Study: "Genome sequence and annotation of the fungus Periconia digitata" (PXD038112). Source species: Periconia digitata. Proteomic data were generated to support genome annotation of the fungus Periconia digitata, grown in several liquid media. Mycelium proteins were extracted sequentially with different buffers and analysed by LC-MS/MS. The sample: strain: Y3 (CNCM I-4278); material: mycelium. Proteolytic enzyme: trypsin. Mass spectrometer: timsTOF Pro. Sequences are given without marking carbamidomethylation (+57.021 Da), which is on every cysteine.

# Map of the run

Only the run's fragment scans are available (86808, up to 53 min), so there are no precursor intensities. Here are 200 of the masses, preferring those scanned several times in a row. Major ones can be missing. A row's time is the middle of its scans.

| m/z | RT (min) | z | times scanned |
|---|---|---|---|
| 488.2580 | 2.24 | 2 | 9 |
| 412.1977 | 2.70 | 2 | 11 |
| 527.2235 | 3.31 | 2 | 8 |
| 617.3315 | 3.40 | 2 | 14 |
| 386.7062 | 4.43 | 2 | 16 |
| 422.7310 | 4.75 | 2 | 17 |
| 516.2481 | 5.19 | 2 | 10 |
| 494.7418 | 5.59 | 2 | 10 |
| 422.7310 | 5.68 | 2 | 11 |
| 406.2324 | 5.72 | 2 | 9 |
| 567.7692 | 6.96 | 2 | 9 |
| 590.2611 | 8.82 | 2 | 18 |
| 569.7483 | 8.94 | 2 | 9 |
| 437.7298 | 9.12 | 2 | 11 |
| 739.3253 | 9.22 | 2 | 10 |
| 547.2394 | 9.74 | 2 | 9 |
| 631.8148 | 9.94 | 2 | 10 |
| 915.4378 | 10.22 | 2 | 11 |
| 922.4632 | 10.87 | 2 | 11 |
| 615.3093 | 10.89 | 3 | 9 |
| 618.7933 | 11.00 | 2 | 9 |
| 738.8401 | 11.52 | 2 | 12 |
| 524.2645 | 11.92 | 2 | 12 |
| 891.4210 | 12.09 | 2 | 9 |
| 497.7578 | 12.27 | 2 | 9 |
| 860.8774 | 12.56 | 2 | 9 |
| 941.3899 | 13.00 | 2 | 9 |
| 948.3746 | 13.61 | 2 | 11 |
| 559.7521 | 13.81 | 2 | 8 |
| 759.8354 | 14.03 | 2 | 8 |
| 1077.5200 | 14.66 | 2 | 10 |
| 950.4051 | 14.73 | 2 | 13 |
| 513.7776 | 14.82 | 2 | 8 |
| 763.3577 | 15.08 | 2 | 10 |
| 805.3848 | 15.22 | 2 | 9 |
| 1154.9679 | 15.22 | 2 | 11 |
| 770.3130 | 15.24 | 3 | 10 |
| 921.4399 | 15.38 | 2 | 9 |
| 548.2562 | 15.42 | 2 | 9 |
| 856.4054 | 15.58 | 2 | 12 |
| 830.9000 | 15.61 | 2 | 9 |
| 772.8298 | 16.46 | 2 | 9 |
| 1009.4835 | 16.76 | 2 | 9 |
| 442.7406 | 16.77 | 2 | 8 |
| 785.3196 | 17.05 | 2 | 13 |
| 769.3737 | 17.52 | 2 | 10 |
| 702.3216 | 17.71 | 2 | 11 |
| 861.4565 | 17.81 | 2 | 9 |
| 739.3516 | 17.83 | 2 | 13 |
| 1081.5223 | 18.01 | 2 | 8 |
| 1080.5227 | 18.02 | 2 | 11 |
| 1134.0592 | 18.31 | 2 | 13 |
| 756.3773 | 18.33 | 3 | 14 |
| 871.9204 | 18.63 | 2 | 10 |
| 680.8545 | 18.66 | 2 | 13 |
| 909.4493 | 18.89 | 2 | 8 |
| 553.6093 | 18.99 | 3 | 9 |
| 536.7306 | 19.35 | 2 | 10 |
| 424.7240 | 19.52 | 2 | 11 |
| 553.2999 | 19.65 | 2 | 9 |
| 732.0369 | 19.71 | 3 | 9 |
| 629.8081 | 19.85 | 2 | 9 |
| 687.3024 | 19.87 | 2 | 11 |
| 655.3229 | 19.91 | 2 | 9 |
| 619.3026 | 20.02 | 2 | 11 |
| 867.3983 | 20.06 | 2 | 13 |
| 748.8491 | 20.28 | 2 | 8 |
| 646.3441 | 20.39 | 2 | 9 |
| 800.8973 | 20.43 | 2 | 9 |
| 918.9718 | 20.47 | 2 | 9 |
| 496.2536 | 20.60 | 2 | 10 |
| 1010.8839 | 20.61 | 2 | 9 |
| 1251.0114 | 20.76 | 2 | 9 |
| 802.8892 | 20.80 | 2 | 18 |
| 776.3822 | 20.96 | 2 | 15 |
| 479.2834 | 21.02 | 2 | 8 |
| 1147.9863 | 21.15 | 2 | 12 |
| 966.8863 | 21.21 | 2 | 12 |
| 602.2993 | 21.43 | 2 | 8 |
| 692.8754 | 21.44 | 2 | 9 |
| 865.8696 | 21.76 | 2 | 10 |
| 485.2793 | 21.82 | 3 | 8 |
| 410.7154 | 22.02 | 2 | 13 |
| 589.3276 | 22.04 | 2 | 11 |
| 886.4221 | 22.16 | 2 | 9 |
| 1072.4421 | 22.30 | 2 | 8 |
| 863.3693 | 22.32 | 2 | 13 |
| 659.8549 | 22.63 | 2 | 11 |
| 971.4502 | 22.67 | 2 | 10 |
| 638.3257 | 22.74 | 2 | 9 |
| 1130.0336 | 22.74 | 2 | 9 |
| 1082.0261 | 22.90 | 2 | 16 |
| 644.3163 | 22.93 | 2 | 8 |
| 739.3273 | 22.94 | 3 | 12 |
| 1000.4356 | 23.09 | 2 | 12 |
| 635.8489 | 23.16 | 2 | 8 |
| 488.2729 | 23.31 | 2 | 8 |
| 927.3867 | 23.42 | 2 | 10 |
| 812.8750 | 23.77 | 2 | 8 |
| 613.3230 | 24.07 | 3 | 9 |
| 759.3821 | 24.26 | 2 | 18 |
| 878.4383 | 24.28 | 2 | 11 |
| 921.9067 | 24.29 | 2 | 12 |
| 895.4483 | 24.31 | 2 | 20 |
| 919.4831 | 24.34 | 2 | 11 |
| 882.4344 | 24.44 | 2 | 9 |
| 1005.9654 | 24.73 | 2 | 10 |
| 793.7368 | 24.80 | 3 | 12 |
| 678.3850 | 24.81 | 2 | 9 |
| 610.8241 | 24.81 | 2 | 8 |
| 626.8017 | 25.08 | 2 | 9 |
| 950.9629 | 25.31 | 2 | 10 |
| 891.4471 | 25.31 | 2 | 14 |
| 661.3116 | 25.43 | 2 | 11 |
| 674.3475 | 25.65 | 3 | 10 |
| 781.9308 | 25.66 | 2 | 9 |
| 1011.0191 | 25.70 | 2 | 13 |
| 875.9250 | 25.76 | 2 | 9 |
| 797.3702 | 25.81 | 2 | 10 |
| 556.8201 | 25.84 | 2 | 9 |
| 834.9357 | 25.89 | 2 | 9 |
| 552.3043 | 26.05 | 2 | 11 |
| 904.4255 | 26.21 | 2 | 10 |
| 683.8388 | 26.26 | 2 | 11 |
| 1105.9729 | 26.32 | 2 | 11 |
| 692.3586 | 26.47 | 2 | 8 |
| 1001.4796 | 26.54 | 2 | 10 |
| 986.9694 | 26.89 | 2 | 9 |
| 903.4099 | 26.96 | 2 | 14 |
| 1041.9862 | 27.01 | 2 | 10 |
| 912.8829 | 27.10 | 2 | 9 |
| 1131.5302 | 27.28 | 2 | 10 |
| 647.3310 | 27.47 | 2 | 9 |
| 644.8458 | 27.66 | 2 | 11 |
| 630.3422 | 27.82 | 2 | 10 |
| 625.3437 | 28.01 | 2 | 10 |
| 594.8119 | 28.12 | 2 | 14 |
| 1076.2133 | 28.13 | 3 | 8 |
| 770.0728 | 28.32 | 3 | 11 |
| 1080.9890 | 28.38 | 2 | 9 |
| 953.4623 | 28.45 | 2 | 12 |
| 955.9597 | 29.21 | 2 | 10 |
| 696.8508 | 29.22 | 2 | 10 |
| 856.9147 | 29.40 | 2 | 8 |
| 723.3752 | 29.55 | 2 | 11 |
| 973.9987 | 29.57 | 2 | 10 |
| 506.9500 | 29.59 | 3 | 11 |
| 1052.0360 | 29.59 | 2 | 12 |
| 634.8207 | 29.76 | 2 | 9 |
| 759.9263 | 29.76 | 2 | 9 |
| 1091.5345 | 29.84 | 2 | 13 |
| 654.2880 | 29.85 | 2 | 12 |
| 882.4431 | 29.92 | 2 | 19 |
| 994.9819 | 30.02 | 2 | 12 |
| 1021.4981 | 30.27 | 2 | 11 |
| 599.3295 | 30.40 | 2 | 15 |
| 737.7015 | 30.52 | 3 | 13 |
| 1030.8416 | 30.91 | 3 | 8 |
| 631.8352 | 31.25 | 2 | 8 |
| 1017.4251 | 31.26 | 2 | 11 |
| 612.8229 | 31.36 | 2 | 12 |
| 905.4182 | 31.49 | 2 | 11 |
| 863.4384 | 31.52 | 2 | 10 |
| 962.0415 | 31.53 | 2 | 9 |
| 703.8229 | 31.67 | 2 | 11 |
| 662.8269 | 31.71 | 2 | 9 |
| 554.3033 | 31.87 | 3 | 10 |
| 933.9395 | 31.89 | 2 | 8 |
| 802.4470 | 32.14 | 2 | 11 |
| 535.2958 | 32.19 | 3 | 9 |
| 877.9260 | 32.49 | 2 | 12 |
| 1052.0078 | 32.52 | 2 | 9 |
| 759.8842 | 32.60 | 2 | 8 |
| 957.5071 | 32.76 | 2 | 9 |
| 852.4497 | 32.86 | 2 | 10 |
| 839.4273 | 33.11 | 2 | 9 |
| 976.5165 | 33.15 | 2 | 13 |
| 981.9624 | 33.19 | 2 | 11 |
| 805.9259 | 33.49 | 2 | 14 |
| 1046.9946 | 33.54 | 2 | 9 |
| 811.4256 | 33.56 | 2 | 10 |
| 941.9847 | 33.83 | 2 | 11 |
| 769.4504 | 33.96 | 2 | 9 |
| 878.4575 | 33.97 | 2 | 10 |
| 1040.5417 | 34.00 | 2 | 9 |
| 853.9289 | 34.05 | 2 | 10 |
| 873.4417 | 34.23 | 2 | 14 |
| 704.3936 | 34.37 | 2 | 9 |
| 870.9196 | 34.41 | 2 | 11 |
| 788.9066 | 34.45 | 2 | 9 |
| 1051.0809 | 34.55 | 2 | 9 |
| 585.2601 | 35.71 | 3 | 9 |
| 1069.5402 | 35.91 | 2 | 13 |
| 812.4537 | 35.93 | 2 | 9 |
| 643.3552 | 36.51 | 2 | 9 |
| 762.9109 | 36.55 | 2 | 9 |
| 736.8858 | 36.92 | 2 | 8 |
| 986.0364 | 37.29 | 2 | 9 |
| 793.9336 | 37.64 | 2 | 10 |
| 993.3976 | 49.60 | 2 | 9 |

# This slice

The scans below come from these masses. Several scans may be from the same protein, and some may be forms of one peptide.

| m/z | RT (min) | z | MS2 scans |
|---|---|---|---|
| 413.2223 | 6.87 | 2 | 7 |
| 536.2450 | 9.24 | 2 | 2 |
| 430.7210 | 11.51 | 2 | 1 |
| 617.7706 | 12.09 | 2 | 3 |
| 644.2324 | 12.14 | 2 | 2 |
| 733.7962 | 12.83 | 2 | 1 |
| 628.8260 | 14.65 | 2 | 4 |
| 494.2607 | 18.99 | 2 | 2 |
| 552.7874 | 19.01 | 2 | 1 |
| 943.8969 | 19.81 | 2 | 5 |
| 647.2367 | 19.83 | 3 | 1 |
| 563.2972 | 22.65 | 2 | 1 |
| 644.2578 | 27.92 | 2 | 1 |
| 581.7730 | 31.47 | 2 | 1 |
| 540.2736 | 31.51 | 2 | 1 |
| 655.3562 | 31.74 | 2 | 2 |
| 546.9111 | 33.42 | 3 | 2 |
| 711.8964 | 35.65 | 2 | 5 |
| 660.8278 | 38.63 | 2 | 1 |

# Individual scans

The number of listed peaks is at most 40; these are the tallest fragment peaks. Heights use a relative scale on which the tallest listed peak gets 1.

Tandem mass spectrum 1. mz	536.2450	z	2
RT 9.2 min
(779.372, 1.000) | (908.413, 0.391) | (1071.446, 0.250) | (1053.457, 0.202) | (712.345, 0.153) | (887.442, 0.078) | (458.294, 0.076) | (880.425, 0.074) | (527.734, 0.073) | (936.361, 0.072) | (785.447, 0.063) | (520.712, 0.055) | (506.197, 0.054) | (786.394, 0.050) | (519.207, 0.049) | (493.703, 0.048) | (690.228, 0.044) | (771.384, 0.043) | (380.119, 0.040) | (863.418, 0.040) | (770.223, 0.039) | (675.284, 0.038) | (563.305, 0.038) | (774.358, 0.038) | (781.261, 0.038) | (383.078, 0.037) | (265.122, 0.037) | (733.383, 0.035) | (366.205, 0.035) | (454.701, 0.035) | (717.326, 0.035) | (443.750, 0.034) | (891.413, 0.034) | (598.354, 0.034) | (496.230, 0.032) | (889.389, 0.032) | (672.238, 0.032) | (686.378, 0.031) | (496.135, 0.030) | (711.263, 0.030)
Rank 1: no peptide assigned

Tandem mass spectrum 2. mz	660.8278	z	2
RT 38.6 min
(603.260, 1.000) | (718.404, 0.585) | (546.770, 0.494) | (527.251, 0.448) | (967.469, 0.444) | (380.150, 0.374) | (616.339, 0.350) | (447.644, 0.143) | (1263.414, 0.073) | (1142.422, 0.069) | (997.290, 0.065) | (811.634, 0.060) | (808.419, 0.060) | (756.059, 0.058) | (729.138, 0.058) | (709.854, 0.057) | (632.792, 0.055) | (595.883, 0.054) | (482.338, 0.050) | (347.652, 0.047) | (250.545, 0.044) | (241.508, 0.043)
Rank 1: unassigned

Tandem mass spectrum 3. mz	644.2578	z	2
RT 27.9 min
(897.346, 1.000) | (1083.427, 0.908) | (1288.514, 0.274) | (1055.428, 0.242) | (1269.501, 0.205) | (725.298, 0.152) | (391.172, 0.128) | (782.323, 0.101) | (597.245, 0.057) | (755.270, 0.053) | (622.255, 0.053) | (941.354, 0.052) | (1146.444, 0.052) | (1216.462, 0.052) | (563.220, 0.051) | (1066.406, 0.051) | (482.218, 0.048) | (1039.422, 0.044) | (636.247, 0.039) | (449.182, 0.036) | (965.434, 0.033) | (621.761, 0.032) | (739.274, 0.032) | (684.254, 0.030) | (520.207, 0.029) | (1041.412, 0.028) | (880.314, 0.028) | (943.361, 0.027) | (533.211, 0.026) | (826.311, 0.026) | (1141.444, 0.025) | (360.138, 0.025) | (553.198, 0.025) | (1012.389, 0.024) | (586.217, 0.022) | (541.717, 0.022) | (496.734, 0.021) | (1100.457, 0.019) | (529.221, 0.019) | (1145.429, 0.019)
Rank 1: no confident match

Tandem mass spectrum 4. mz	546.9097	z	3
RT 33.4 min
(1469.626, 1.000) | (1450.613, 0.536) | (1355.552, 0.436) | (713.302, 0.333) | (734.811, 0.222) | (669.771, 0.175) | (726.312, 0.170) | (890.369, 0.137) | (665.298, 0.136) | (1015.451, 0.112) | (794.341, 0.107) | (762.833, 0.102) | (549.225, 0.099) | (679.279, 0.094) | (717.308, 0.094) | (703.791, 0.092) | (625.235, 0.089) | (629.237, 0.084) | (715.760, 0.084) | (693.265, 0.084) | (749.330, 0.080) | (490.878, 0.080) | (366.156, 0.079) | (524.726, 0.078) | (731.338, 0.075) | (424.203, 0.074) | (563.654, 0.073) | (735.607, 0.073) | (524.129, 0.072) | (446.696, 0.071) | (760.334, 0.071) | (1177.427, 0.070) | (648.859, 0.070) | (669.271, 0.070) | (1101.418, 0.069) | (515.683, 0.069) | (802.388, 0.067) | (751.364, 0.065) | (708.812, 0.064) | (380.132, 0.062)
Rank 1: none found

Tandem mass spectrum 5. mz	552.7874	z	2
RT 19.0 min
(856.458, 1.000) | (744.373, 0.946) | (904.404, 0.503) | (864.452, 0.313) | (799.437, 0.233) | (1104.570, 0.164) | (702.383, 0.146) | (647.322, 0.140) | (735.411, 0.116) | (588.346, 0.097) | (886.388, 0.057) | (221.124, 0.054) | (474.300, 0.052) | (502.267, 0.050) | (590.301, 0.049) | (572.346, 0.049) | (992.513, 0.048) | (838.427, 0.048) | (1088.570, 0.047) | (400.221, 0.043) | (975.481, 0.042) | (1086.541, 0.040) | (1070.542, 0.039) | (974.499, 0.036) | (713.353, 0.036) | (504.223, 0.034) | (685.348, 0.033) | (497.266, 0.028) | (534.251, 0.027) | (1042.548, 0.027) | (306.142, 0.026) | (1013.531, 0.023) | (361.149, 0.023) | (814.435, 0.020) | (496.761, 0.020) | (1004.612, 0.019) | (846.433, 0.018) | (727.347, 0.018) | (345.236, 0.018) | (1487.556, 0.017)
Rank 1: TFGPNNSVLR
Estimated confidence: high
Competing matches: none close
Source protein: Enoyl-CoA hydratase (PDIGIT_LOCUS13730, A0A9W4XTY1)
Annotation: 221.124 = a(2), 306.142 = b(3), 400.221 = y(7) 2+, 474.300 = y(4), 502.267 = y(9) 2+, 588.346 = y(5), 702.383 = y(6), 799.437 = y(7), 856.458 = y(8), 1104.570 = p
Another precursor seems to contribute: SLCPGGWTAR (2+, m/z 552.76): 361.149 = b(3), 590.301 = y(5), 647.322 = y(6), 744.373 = y(7), 904.404 = y(8)

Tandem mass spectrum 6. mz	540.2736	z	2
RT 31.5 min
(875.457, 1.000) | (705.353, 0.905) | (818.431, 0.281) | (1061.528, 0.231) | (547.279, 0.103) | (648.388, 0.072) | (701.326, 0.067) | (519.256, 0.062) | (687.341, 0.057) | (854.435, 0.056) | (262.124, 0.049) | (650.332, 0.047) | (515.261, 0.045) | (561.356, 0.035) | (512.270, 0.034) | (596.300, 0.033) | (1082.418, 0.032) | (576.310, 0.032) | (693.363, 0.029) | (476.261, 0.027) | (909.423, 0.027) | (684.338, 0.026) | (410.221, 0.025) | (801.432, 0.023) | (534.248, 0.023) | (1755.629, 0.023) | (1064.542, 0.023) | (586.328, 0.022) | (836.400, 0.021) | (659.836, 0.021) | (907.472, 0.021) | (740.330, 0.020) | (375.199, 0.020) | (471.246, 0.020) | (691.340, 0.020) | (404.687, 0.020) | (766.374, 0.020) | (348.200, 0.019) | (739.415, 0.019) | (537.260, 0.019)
Rank 1: GFGLGTWVDK
Estimated confidence: fairly high
Competing matches: none close
Source protein: Uncharacterized protein (PDIGIT_LOCUS11736, A0A9W4UPH3)
Annotation: 375.199 = b(4), 515.261 = b(6)-H2O, 547.279 = y(4), 687.341 = y(6)-H2O, 701.326 = b(7)-H2O, 705.353 = y(6), 818.431 = b(8), 875.457 = y(8)

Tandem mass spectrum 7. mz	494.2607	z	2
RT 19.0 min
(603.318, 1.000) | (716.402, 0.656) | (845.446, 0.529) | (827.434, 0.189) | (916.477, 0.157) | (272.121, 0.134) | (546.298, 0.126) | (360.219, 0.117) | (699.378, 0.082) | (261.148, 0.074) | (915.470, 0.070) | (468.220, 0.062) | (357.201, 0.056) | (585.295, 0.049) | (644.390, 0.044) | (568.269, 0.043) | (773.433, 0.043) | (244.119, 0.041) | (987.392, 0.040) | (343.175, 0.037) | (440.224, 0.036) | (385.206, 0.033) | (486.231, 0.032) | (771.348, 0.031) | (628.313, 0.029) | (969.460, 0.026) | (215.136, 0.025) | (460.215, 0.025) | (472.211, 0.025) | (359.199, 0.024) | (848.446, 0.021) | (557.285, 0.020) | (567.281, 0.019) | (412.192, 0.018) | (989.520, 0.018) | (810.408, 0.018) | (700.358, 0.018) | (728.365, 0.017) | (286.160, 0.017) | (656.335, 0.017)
Rank 1: AAEIGWVNK
Estimated confidence: high
Competing matches: none close
Source protein: Enoyl-CoA hydratase (PDIGIT_LOCUS13730, A0A9W4XTY1)
Annotation: 261.148 = y(2), 272.121 = b(3), 343.175 = int. GWV, 360.219 = y(3), 385.206 = b(4), 486.231 = int. EIGW, 546.298 = y(4), 603.318 = y(5), 628.313 = b(6), 699.378 = y(6)-NH3, 716.402 = y(6), 827.434 = y(7)-H2O, 845.446 = y(7), 916.477 = y(8)

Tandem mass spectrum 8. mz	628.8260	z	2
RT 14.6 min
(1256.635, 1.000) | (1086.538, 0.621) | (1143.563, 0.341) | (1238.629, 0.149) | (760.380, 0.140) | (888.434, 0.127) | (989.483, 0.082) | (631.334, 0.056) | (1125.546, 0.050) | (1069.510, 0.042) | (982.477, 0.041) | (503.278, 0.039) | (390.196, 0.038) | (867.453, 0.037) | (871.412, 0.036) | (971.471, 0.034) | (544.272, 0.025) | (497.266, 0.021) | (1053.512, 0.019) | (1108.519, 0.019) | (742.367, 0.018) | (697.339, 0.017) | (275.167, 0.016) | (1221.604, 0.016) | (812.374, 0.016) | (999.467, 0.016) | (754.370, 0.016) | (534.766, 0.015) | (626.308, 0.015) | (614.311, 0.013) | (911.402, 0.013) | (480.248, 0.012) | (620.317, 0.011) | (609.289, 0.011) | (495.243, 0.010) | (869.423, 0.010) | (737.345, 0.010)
Rank 1: LGPTQEQIDAGK
Estimated confidence: high
Competing matches: none close
Source protein: Enoyl-CoA hydratase (PDIGIT_LOCUS13730, A0A9W4XTY1)
Annotation: 275.167 = y(3), 390.196 = y(4), 480.248 = b(5)-NH3, 495.243 = y(9) 2+, 497.266 = b(5), 503.278 = y(5), 534.766 = y(10)-H2O 2+, 609.289 = b(6)-NH3, 614.311 = y(6)-NH3, 620.317 = p-NH3 2+, 626.308 = b(6), 631.334 = y(6), 737.345 = b(7)-NH3, 742.367 = y(7)-H2O, 754.370 = b(7), 760.380 = y(7), 867.453 = b(8), 871.412 = y(8)-NH3, 888.434 = y(8), 971.471 = y(9)-H2O, 982.477 = b(9), 989.483 = y(9), 1053.512 = b(10), 1069.510 = y(10)-NH3, 1086.538 = y(10), 1125.546 = y(11)-H2O, 1143.563 = y(11), 1256.635 = p

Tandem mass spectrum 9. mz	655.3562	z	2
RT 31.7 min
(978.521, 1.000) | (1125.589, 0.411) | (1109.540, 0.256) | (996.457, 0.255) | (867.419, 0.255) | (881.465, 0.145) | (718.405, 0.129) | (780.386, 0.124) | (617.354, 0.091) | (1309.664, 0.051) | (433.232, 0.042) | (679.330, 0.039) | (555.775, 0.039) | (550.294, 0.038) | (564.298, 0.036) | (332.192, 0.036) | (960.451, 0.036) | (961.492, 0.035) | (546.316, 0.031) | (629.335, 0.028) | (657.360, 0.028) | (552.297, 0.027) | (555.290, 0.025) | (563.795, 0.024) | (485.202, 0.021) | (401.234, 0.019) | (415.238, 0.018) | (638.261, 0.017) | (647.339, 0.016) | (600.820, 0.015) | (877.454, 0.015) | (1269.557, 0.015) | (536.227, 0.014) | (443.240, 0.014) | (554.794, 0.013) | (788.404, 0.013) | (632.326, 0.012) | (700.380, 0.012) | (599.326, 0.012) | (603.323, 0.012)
Rank 1: ALFPYTAITANK
Estimated confidence: high
Competing matches: none close
Source protein: Enoyl-CoA hydratase (PDIGIT_LOCUS13730, A0A9W4XTY1)
Annotation: 332.192 = b(3), 433.232 = y(4), 546.316 = y(5), 554.794 = y(10)-NH3 2+, 617.354 = y(6), 700.380 = y(7)-H2O, 718.405 = y(7), 881.465 = y(8), 961.492 = y(9)-NH3, 978.521 = b(9), 1125.589 = y(10)

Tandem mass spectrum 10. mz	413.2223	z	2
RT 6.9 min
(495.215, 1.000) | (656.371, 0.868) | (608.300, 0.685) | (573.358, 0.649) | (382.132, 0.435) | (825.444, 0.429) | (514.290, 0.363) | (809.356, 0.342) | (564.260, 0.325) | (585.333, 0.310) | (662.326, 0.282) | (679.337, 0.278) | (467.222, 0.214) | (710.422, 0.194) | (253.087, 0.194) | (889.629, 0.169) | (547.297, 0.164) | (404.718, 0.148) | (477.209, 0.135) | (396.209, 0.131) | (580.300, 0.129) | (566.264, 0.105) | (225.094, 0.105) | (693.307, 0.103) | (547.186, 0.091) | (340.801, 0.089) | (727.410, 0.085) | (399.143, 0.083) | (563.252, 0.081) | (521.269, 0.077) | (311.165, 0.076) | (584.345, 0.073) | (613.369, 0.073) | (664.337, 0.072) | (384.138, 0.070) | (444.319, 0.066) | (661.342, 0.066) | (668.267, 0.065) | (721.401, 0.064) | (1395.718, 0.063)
Rank 1: no reliable match

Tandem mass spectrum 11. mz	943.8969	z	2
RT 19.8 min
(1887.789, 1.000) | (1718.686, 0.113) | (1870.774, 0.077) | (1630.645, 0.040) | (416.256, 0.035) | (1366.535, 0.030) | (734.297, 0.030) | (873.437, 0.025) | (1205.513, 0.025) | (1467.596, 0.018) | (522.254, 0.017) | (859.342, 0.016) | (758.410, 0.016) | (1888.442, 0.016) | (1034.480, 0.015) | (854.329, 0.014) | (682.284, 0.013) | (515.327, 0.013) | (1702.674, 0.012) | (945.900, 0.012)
Rank 1: AVSYTCGDCDQDVQLR
Estimated confidence: fairly high
Competing matches: none close
Source protein: Uncharacterized protein (PDIGIT_LOCUS894, A0A9W4U3V3)
Annotation: 416.256 = y(3), 515.327 = y(4), 522.254 = b(5), 682.284 = b(6), 758.410 = y(6), 854.329 = b(8), 873.437 = y(7), 1205.513 = y(10)

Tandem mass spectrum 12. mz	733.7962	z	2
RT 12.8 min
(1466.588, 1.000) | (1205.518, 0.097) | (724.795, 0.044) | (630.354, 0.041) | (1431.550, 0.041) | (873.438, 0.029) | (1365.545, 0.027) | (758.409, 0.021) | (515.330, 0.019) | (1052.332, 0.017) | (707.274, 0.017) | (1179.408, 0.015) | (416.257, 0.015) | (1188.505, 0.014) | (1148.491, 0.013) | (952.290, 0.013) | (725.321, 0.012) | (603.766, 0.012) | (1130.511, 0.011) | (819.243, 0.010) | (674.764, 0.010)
Against scan 11, the neutral mass is about 420.20 Da lighter. The peaks in common include that scan's y(3), y(4), y(6), y(7) and y(10).
Rank 1: TCGDCDQDVQLR
Estimated confidence: high
Competing matches: none close
Source protein: Uncharacterized protein (PDIGIT_LOCUS894, A0A9W4U3V3)
Annotation: 416.257 = y(3), 515.330 = y(4), 630.354 = y(5), 674.764 = y(11)-NH3 2+, 724.795 = p-H2O 2+, 758.409 = y(6), 819.243 = b(7)-H2O, 873.438 = y(7), 952.290 = b(8), 1148.491 = y(9), 1179.408 = b(10), 1188.505 = y(10)-NH3, 1205.518 = y(10), 1365.545 = y(11), 1466.588 = p

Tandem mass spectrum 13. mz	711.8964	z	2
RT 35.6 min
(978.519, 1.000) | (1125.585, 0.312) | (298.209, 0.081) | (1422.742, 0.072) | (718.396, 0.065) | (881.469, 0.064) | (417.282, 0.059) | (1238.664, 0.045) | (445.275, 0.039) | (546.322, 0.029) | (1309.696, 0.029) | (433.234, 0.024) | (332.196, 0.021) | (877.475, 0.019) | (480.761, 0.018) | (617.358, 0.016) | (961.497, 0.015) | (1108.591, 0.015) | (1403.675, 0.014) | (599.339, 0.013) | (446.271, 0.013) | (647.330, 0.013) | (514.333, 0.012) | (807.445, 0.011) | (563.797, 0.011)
Compared with scan 9, the neutral mass is about 113.08 Da heavier. Shared peaks include scan 9's y(4), y(5), y(6), y(7), y(8) and y(10). Moved by the same mass: that scan's b(3) to 445.275 (b(4) here).
Rank 1: IALFPYTAITANK
Estimated confidence: high
Competing matches: none close
Source protein: Enoyl-CoA hydratase (PDIGIT_LOCUS13730, A0A9W4XTY1)
Annotation: 298.209 = b(3), 332.196 = y(3), 417.282 = a(4), 433.234 = y(4), 445.275 = b(4), 480.761 = y(9)-H2O 2+, 546.322 = y(5), 599.339 = y(6)-H2O, 617.358 = y(6), 647.330 = int. PYTAIT, 718.396 = y(7), 877.475 = b(8), 881.469 = y(8), 961.497 = y(9)-NH3, 978.519 = y(9), 1125.585 = y(10), 1238.664 = y(11), 1309.696 = y(12)

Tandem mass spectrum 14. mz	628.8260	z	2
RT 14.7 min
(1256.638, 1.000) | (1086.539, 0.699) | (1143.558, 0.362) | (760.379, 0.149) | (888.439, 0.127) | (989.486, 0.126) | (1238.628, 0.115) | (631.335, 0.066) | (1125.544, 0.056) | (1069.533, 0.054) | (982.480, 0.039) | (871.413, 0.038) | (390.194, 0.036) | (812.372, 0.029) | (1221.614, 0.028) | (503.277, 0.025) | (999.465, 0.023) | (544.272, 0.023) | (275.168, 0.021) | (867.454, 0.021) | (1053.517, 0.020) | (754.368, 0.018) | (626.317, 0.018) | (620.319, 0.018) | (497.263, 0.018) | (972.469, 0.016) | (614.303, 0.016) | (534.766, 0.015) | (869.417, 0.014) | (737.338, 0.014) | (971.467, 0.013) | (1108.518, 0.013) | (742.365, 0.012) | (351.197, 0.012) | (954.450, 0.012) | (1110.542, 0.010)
The same precursor as scan 8 and at about the same time. Shared peaks include scan 8's y(4), y(5), y(6), y(7), y(8), y(9), y(10) and y(11).
Rank 1: LGPTQEQIDAGK
Estimated confidence: high
Competing matches: none close
Source protein: Enoyl-CoA hydratase (PDIGIT_LOCUS13730, A0A9W4XTY1)
Annotation: 275.168 = y(3), 351.197 = b(4)-H2O, 390.194 = y(4), 503.277 = y(5), 534.766 = y(10)-H2O 2+, 620.319 = p-NH3 2+, 626.317 = b(6), 631.335 = y(6), 737.338 = b(7)-NH3, 742.365 = y(7)-H2O, 754.368 = b(7), 760.379 = y(7), 867.454 = b(8), 871.413 = y(8)-NH3, 888.439 = y(8), 971.467 = y(9)-H2O, 972.469 = y(9)-NH3, 982.480 = b(9), 989.486 = y(9), 1053.517 = b(10), 1086.539 = y(10), 1110.542 = b(11), 1125.544 = y(11)-H2O, 1143.558 = y(11), 1256.638 = p

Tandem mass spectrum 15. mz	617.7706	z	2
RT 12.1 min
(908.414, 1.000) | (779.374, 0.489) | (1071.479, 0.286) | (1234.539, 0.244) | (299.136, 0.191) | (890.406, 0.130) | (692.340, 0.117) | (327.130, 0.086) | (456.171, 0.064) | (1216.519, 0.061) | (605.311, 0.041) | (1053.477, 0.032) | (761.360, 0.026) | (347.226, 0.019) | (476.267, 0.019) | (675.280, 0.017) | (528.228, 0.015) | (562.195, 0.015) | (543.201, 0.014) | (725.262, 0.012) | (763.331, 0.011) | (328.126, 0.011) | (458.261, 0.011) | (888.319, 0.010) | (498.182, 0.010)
Rank 1: YYESSEELSK
Estimated confidence: high
Competing matches: none close
Source protein: Enoyl-CoA hydratase (PDIGIT_LOCUS13730, A0A9W4XTY1)
Annotation: 299.136 = a(2), 327.130 = b(2), 347.226 = y(3), 456.171 = b(3), 458.261 = y(4)-H2O, 476.267 = y(4), 543.201 = b(4), 605.311 = y(5), 692.340 = y(6), 761.360 = y(7)-H2O, 779.374 = y(7), 888.319 = b(7), 890.406 = y(8)-H2O, 908.414 = y(8), 1053.477 = y(9)-H2O, 1071.479 = y(9), 1234.539 = p

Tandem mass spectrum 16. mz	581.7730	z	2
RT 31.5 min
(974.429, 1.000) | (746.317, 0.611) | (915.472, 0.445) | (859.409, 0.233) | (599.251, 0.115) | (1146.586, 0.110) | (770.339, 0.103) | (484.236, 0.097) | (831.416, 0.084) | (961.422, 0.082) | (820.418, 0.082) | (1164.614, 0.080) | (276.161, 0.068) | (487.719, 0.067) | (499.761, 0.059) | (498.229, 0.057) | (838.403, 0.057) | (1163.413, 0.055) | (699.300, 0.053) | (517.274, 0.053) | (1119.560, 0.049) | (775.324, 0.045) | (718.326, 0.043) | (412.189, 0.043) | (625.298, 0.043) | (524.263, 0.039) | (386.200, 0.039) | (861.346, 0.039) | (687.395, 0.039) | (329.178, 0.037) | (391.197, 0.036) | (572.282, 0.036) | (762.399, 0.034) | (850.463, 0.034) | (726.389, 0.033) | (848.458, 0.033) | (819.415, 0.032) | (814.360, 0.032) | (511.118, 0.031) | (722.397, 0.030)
Rank 1: no reliable match

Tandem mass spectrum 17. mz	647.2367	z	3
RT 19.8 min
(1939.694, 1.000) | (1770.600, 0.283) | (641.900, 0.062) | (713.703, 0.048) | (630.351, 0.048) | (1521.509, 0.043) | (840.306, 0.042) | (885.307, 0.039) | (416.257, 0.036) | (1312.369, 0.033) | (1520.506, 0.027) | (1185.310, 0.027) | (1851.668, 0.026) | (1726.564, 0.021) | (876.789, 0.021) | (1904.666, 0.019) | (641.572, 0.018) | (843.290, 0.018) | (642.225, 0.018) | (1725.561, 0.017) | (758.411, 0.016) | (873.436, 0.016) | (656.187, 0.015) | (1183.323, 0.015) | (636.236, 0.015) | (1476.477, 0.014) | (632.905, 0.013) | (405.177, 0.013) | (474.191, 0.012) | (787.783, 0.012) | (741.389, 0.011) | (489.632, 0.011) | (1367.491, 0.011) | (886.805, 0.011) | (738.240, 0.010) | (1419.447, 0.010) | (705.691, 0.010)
Rank 1: AVSYTCGDCDQDVQLR with an iron(III) ion in place of three protons (+52.911 Da) (unlocalised)
Estimated confidence: low
Competing matches: none close
Source protein: Uncharacterized protein (PDIGIT_LOCUS894, A0A9W4U3V3), if the peptide is right
Annotation: 416.257 = y(3), 630.351 = y(5), 741.389 = y(6)-NH3, 758.411 = y(6), 873.436 = y(7), 876.789 = y(14)-NH3 2+, 885.307 = y(14) 2+, 1939.694 = p

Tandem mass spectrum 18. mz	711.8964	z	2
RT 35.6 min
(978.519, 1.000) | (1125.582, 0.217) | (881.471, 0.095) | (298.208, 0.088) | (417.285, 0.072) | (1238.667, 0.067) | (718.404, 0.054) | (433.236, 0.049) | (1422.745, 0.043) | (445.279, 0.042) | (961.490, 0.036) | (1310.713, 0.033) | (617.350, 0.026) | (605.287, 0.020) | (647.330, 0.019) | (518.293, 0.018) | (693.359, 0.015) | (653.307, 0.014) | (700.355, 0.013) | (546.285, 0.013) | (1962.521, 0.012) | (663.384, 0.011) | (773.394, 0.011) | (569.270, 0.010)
The same precursor as scan 13 and at about the same time. Recurring here: scan 13's b(4), y(4), y(6), y(7), y(8), y(9), y(10) and y(11).
Rank 1: IALFPYTAITANK
Estimated confidence: high
Competing matches: none close
Source protein: Enoyl-CoA hydratase (PDIGIT_LOCUS13730, A0A9W4XTY1)
Annotation: 298.208 = b(3), 417.285 = a(4), 433.236 = y(4), 445.279 = b(4), 546.285 = int. PYTAI, 617.350 = y(6), 647.330 = int. PYTAIT, 718.404 = y(7), 881.471 = y(8), 961.490 = y(9)-NH3, 978.519 = y(9), 1125.582 = y(10), 1238.667 = y(11)

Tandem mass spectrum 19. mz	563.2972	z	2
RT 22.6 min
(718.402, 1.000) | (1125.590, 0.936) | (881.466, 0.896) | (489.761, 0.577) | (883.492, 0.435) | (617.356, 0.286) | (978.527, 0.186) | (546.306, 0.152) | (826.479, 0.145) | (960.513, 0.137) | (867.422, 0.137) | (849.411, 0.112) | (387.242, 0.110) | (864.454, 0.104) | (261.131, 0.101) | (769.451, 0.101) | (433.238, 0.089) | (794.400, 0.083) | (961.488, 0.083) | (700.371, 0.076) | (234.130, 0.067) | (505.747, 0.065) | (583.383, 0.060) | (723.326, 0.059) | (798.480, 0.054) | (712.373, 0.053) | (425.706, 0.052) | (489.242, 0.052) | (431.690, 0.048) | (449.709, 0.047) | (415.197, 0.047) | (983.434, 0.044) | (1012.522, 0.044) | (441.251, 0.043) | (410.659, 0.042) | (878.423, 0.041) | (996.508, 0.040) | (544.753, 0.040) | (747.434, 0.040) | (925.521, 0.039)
Compared with scan 9, this peptide measures about 184.12 Da lighter. The peaks in common include scan 9's y(4), y(6), y(7) and y(8). Shifted by that mass: scan 9's b(9) to 794.400 (b(7) here).
Rank 1: FPYTAITANK
Estimated confidence: high
Competing matches: none close
Source protein: Enoyl-CoA hydratase (PDIGIT_LOCUS13730, A0A9W4XTY1)
Annotation: 433.238 = y(4), 489.761 = y(9) 2+, 617.356 = y(6), 718.402 = y(7), 794.400 = b(7), 881.466 = y(8), 960.513 = y(9)-H2O, 978.527 = y(9), 1125.590 = p

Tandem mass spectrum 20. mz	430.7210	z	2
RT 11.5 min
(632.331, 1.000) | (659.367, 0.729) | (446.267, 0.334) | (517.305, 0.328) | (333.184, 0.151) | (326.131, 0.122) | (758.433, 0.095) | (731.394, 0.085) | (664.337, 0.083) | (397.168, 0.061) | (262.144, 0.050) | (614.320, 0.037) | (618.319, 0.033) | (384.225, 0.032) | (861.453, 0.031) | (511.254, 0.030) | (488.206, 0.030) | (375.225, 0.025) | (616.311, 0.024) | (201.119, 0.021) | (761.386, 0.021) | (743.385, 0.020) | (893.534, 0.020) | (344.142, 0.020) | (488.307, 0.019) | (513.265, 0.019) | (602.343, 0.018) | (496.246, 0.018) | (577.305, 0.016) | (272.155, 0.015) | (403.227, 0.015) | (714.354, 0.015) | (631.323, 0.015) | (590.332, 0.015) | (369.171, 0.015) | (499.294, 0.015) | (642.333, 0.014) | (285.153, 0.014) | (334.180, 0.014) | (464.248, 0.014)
Rank 1: EVDALASR
Estimated confidence: fairly high
Competing matches: none close
Source protein: Enoyl-CoA hydratase (PDIGIT_LOCUS13730, A0A9W4XTY1)
Annotation: 201.119 = a(2), 262.144 = y(2), 326.131 = b(3)-H2O, 333.184 = y(3), 344.142 = b(3), 397.168 = b(4)-H2O, 446.267 = y(4), 499.294 = y(5)-H2O, 517.305 = y(5), 614.320 = y(6)-H2O, 632.331 = y(6), 731.394 = y(7)

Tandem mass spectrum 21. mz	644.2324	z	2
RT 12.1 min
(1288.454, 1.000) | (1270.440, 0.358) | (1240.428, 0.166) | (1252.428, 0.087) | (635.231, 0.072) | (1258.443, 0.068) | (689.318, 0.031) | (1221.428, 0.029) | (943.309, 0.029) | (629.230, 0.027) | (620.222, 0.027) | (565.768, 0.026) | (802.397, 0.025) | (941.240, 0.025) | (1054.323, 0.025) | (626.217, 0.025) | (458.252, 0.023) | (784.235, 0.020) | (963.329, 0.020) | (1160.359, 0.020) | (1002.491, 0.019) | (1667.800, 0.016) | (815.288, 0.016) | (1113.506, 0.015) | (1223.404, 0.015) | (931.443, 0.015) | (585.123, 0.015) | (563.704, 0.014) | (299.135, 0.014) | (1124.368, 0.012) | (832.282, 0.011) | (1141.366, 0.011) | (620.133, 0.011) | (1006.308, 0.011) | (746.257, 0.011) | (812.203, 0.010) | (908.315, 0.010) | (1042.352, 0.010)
Rank 1: YYESSEELSK + an iron(III) ion in place of three protons (+52.911 Da) (site open)
Estimated confidence: low
Competing matches: none close
Source protein: Enoyl-CoA hydratase (PDIGIT_LOCUS13730, A0A9W4XTY1), if the peptide is right
Annotation: 299.135 = a(2), 458.252 = y(4)-H2O, 635.231 = p-H2O 2+, 812.203 = b(6), 832.282 = y(7), 941.240 = b(7), 943.309 = y(8)-H2O, 1054.323 = b(8), 1141.366 = b(9)

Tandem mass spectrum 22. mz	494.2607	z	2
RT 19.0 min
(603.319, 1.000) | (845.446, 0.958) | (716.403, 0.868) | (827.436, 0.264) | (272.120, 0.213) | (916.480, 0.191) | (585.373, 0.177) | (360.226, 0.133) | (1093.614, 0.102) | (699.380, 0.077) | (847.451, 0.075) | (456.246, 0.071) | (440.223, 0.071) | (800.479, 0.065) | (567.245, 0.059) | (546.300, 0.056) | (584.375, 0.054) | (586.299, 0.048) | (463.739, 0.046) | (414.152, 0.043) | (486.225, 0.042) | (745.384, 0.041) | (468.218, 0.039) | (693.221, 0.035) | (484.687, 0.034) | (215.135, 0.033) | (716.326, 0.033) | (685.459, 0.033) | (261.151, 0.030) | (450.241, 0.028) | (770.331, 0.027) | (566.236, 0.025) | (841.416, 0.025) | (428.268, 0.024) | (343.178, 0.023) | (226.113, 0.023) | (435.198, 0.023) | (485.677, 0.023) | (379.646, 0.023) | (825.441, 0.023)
Same precursor as scan 7 and at about the same time. Shared peaks include scan 7's b(3), y(2), y(3), y(4), y(5), y(6), y(7) and y(8).
Rank 1: AAEIGWVNK
Estimated confidence: high
Competing matches: none close
Source protein: Enoyl-CoA hydratase (PDIGIT_LOCUS13730, A0A9W4XTY1)
Annotation: 261.151 = y(2), 272.120 = b(3), 360.226 = y(3), 546.300 = y(4), 586.299 = y(5)-NH3, 603.319 = y(5), 699.380 = y(6)-NH3, 716.403 = y(6), 827.436 = y(7)-H2O, 841.416 = b(8), 845.446 = y(7), 916.480 = y(8)

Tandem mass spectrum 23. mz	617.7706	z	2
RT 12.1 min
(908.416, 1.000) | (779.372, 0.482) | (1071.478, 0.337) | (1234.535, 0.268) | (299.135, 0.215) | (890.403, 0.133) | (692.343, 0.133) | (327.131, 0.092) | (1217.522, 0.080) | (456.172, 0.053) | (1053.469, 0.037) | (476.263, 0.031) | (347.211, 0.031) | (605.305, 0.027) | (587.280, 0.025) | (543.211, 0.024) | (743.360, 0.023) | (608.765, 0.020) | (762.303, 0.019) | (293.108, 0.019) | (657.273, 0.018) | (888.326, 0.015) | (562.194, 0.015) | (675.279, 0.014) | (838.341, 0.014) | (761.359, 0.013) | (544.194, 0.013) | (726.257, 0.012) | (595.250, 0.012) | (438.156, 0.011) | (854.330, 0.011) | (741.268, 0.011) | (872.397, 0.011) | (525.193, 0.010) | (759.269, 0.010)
Same precursor as scan 15 and at about the same time. Recurring here: scan 15's b(4), b(7), y(4), y(5), y(6), y(7), y(8) and y(9).
Rank 1: YYESSEELSK
Estimated confidence: high
Competing matches: none close
Source protein: Enoyl-CoA hydratase (PDIGIT_LOCUS13730, A0A9W4XTY1)
Annotation: 299.135 = a(2), 327.131 = b(2), 438.156 = b(3)-H2O, 456.172 = b(3), 476.263 = y(4), 525.193 = b(4)-H2O, 543.211 = b(4), 605.305 = y(5), 608.765 = p-H2O 2+, 692.343 = y(6), 741.268 = b(6)-H2O, 759.269 = b(6), 761.359 = y(7)-H2O, 779.372 = y(7), 888.326 = b(7), 890.403 = y(8)-H2O, 908.416 = y(8), 1053.469 = y(9)-H2O, 1071.478 = y(9), 1234.535 = p

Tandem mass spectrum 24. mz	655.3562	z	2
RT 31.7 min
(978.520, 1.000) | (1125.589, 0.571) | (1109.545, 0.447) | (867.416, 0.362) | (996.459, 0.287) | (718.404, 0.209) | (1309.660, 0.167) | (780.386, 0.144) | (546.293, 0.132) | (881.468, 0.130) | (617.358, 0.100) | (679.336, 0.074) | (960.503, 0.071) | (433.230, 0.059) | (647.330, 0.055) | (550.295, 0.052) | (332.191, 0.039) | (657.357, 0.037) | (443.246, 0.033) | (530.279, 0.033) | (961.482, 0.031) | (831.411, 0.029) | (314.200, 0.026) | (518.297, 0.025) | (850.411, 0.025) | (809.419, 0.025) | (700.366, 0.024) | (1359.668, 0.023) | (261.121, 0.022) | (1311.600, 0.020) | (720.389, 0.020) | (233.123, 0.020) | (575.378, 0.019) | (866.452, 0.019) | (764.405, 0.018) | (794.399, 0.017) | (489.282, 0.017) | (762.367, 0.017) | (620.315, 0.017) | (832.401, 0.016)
The same precursor as scan 9 and at about the same time. The peaks in common include scan 9's b(3), b(9), y(6), y(7), y(8) and y(10).
Rank 1: ALFPYTAITANK
Estimated confidence: high
Competing matches: none close
Source protein: Enoyl-CoA hydratase (PDIGIT_LOCUS13730, A0A9W4XTY1)
Annotation: 261.121 = int. PY, 332.191 = b(3), 546.293 = int. PYTAI, 617.358 = y(6), 718.404 = y(7), 881.468 = y(8), 960.503 = b(9)-H2O, 961.482 = y(9)-NH3, 978.520 = b(9), 1125.589 = y(10)

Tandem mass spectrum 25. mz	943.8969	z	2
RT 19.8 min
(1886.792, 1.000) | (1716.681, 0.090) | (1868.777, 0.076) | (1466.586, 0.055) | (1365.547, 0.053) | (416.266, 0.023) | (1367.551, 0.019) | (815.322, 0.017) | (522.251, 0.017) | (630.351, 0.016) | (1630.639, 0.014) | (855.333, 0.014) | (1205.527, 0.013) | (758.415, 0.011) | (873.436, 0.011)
The same precursor as scan 11 and at about the same time. Shared peaks include that scan's b(5), y(3), y(6), y(7) and y(10).
Rank 1: AVSYTCGDCDQDVQLR
Estimated confidence: high
Competing matches: none close
Source protein: Uncharacterized protein (PDIGIT_LOCUS894, A0A9W4U3V3)
Annotation: 416.266 = y(3), 522.251 = b(5), 630.351 = y(5), 758.415 = y(6), 815.322 = y(13) 2+, 873.436 = y(7), 1205.527 = y(10), 1365.547 = y(11), 1466.586 = y(12), 1716.681 = y(14), 1886.792 = p

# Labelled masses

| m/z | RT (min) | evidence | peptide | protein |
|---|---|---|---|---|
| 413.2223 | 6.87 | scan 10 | unknown | - |
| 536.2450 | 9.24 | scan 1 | unknown | - |
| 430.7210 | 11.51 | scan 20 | EVDALASR | Enoyl-CoA hydratase (A0A9W4XTY1) |
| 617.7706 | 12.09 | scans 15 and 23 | YYESSEELSK | Enoyl-CoA hydratase (A0A9W4XTY1) |
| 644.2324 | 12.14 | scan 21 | YYESSEELSK with an iron(III) ion in place of three protons (+52.911 Da) (unlocalised) (only a guess) | Enoyl-CoA hydratase (A0A9W4XTY1), if the peptide is right |
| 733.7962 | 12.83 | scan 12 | TCGDCDQDVQLR | Uncharacterized protein (A0A9W4U3V3) |
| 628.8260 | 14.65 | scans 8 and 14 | LGPTQEQIDAGK | Enoyl-CoA hydratase (A0A9W4XTY1) |
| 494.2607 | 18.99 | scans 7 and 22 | AAEIGWVNK | Enoyl-CoA hydratase (A0A9W4XTY1) |
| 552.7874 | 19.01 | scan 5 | TFGPNNSVLR | Enoyl-CoA hydratase (A0A9W4XTY1) |
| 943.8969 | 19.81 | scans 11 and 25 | AVSYTCGDCDQDVQLR | Uncharacterized protein (A0A9W4U3V3) |
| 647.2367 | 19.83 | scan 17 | AVSYTCGDCDQDVQLR with an iron(III) ion in place of three protons (+52.911 Da) (unlocalised) (only a guess) | Uncharacterized protein (A0A9W4U3V3), if the peptide is right |
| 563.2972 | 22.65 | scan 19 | FPYTAITANK | Enoyl-CoA hydratase (A0A9W4XTY1) |
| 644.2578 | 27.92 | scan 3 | unknown | - |
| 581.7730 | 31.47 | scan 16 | unknown | - |
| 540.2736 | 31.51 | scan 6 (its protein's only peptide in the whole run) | GFGLGTWVDK | Uncharacterized protein (A0A9W4UPH3) (rests on one peptide) |
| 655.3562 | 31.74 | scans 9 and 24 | ALFPYTAITANK | Enoyl-CoA hydratase (A0A9W4XTY1) |
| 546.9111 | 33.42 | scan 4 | unknown | - |
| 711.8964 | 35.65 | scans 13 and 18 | IALFPYTAITANK | Enoyl-CoA hydratase (A0A9W4XTY1) |
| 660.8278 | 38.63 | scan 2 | unknown | - |

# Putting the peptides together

- Scans 5, 7, 8, 9, 13, 14, 15, 18, 19, 20, 22, 23 and 24: 8 peptides of Enoyl-CoA hydratase (PDIGIT_LOCUS13730, A0A9W4XTY1). These scans cover residues 34-43, 208-247 and 253-264 of its 312 residues. Scan 21 may belong here too.
- Scans 11, 12 and 25: 2 peptides of Uncharacterized protein (PDIGIT_LOCUS894, A0A9W4U3V3). These scans cover residues 33-48 of its 77 residues. Scan 17 may belong here too.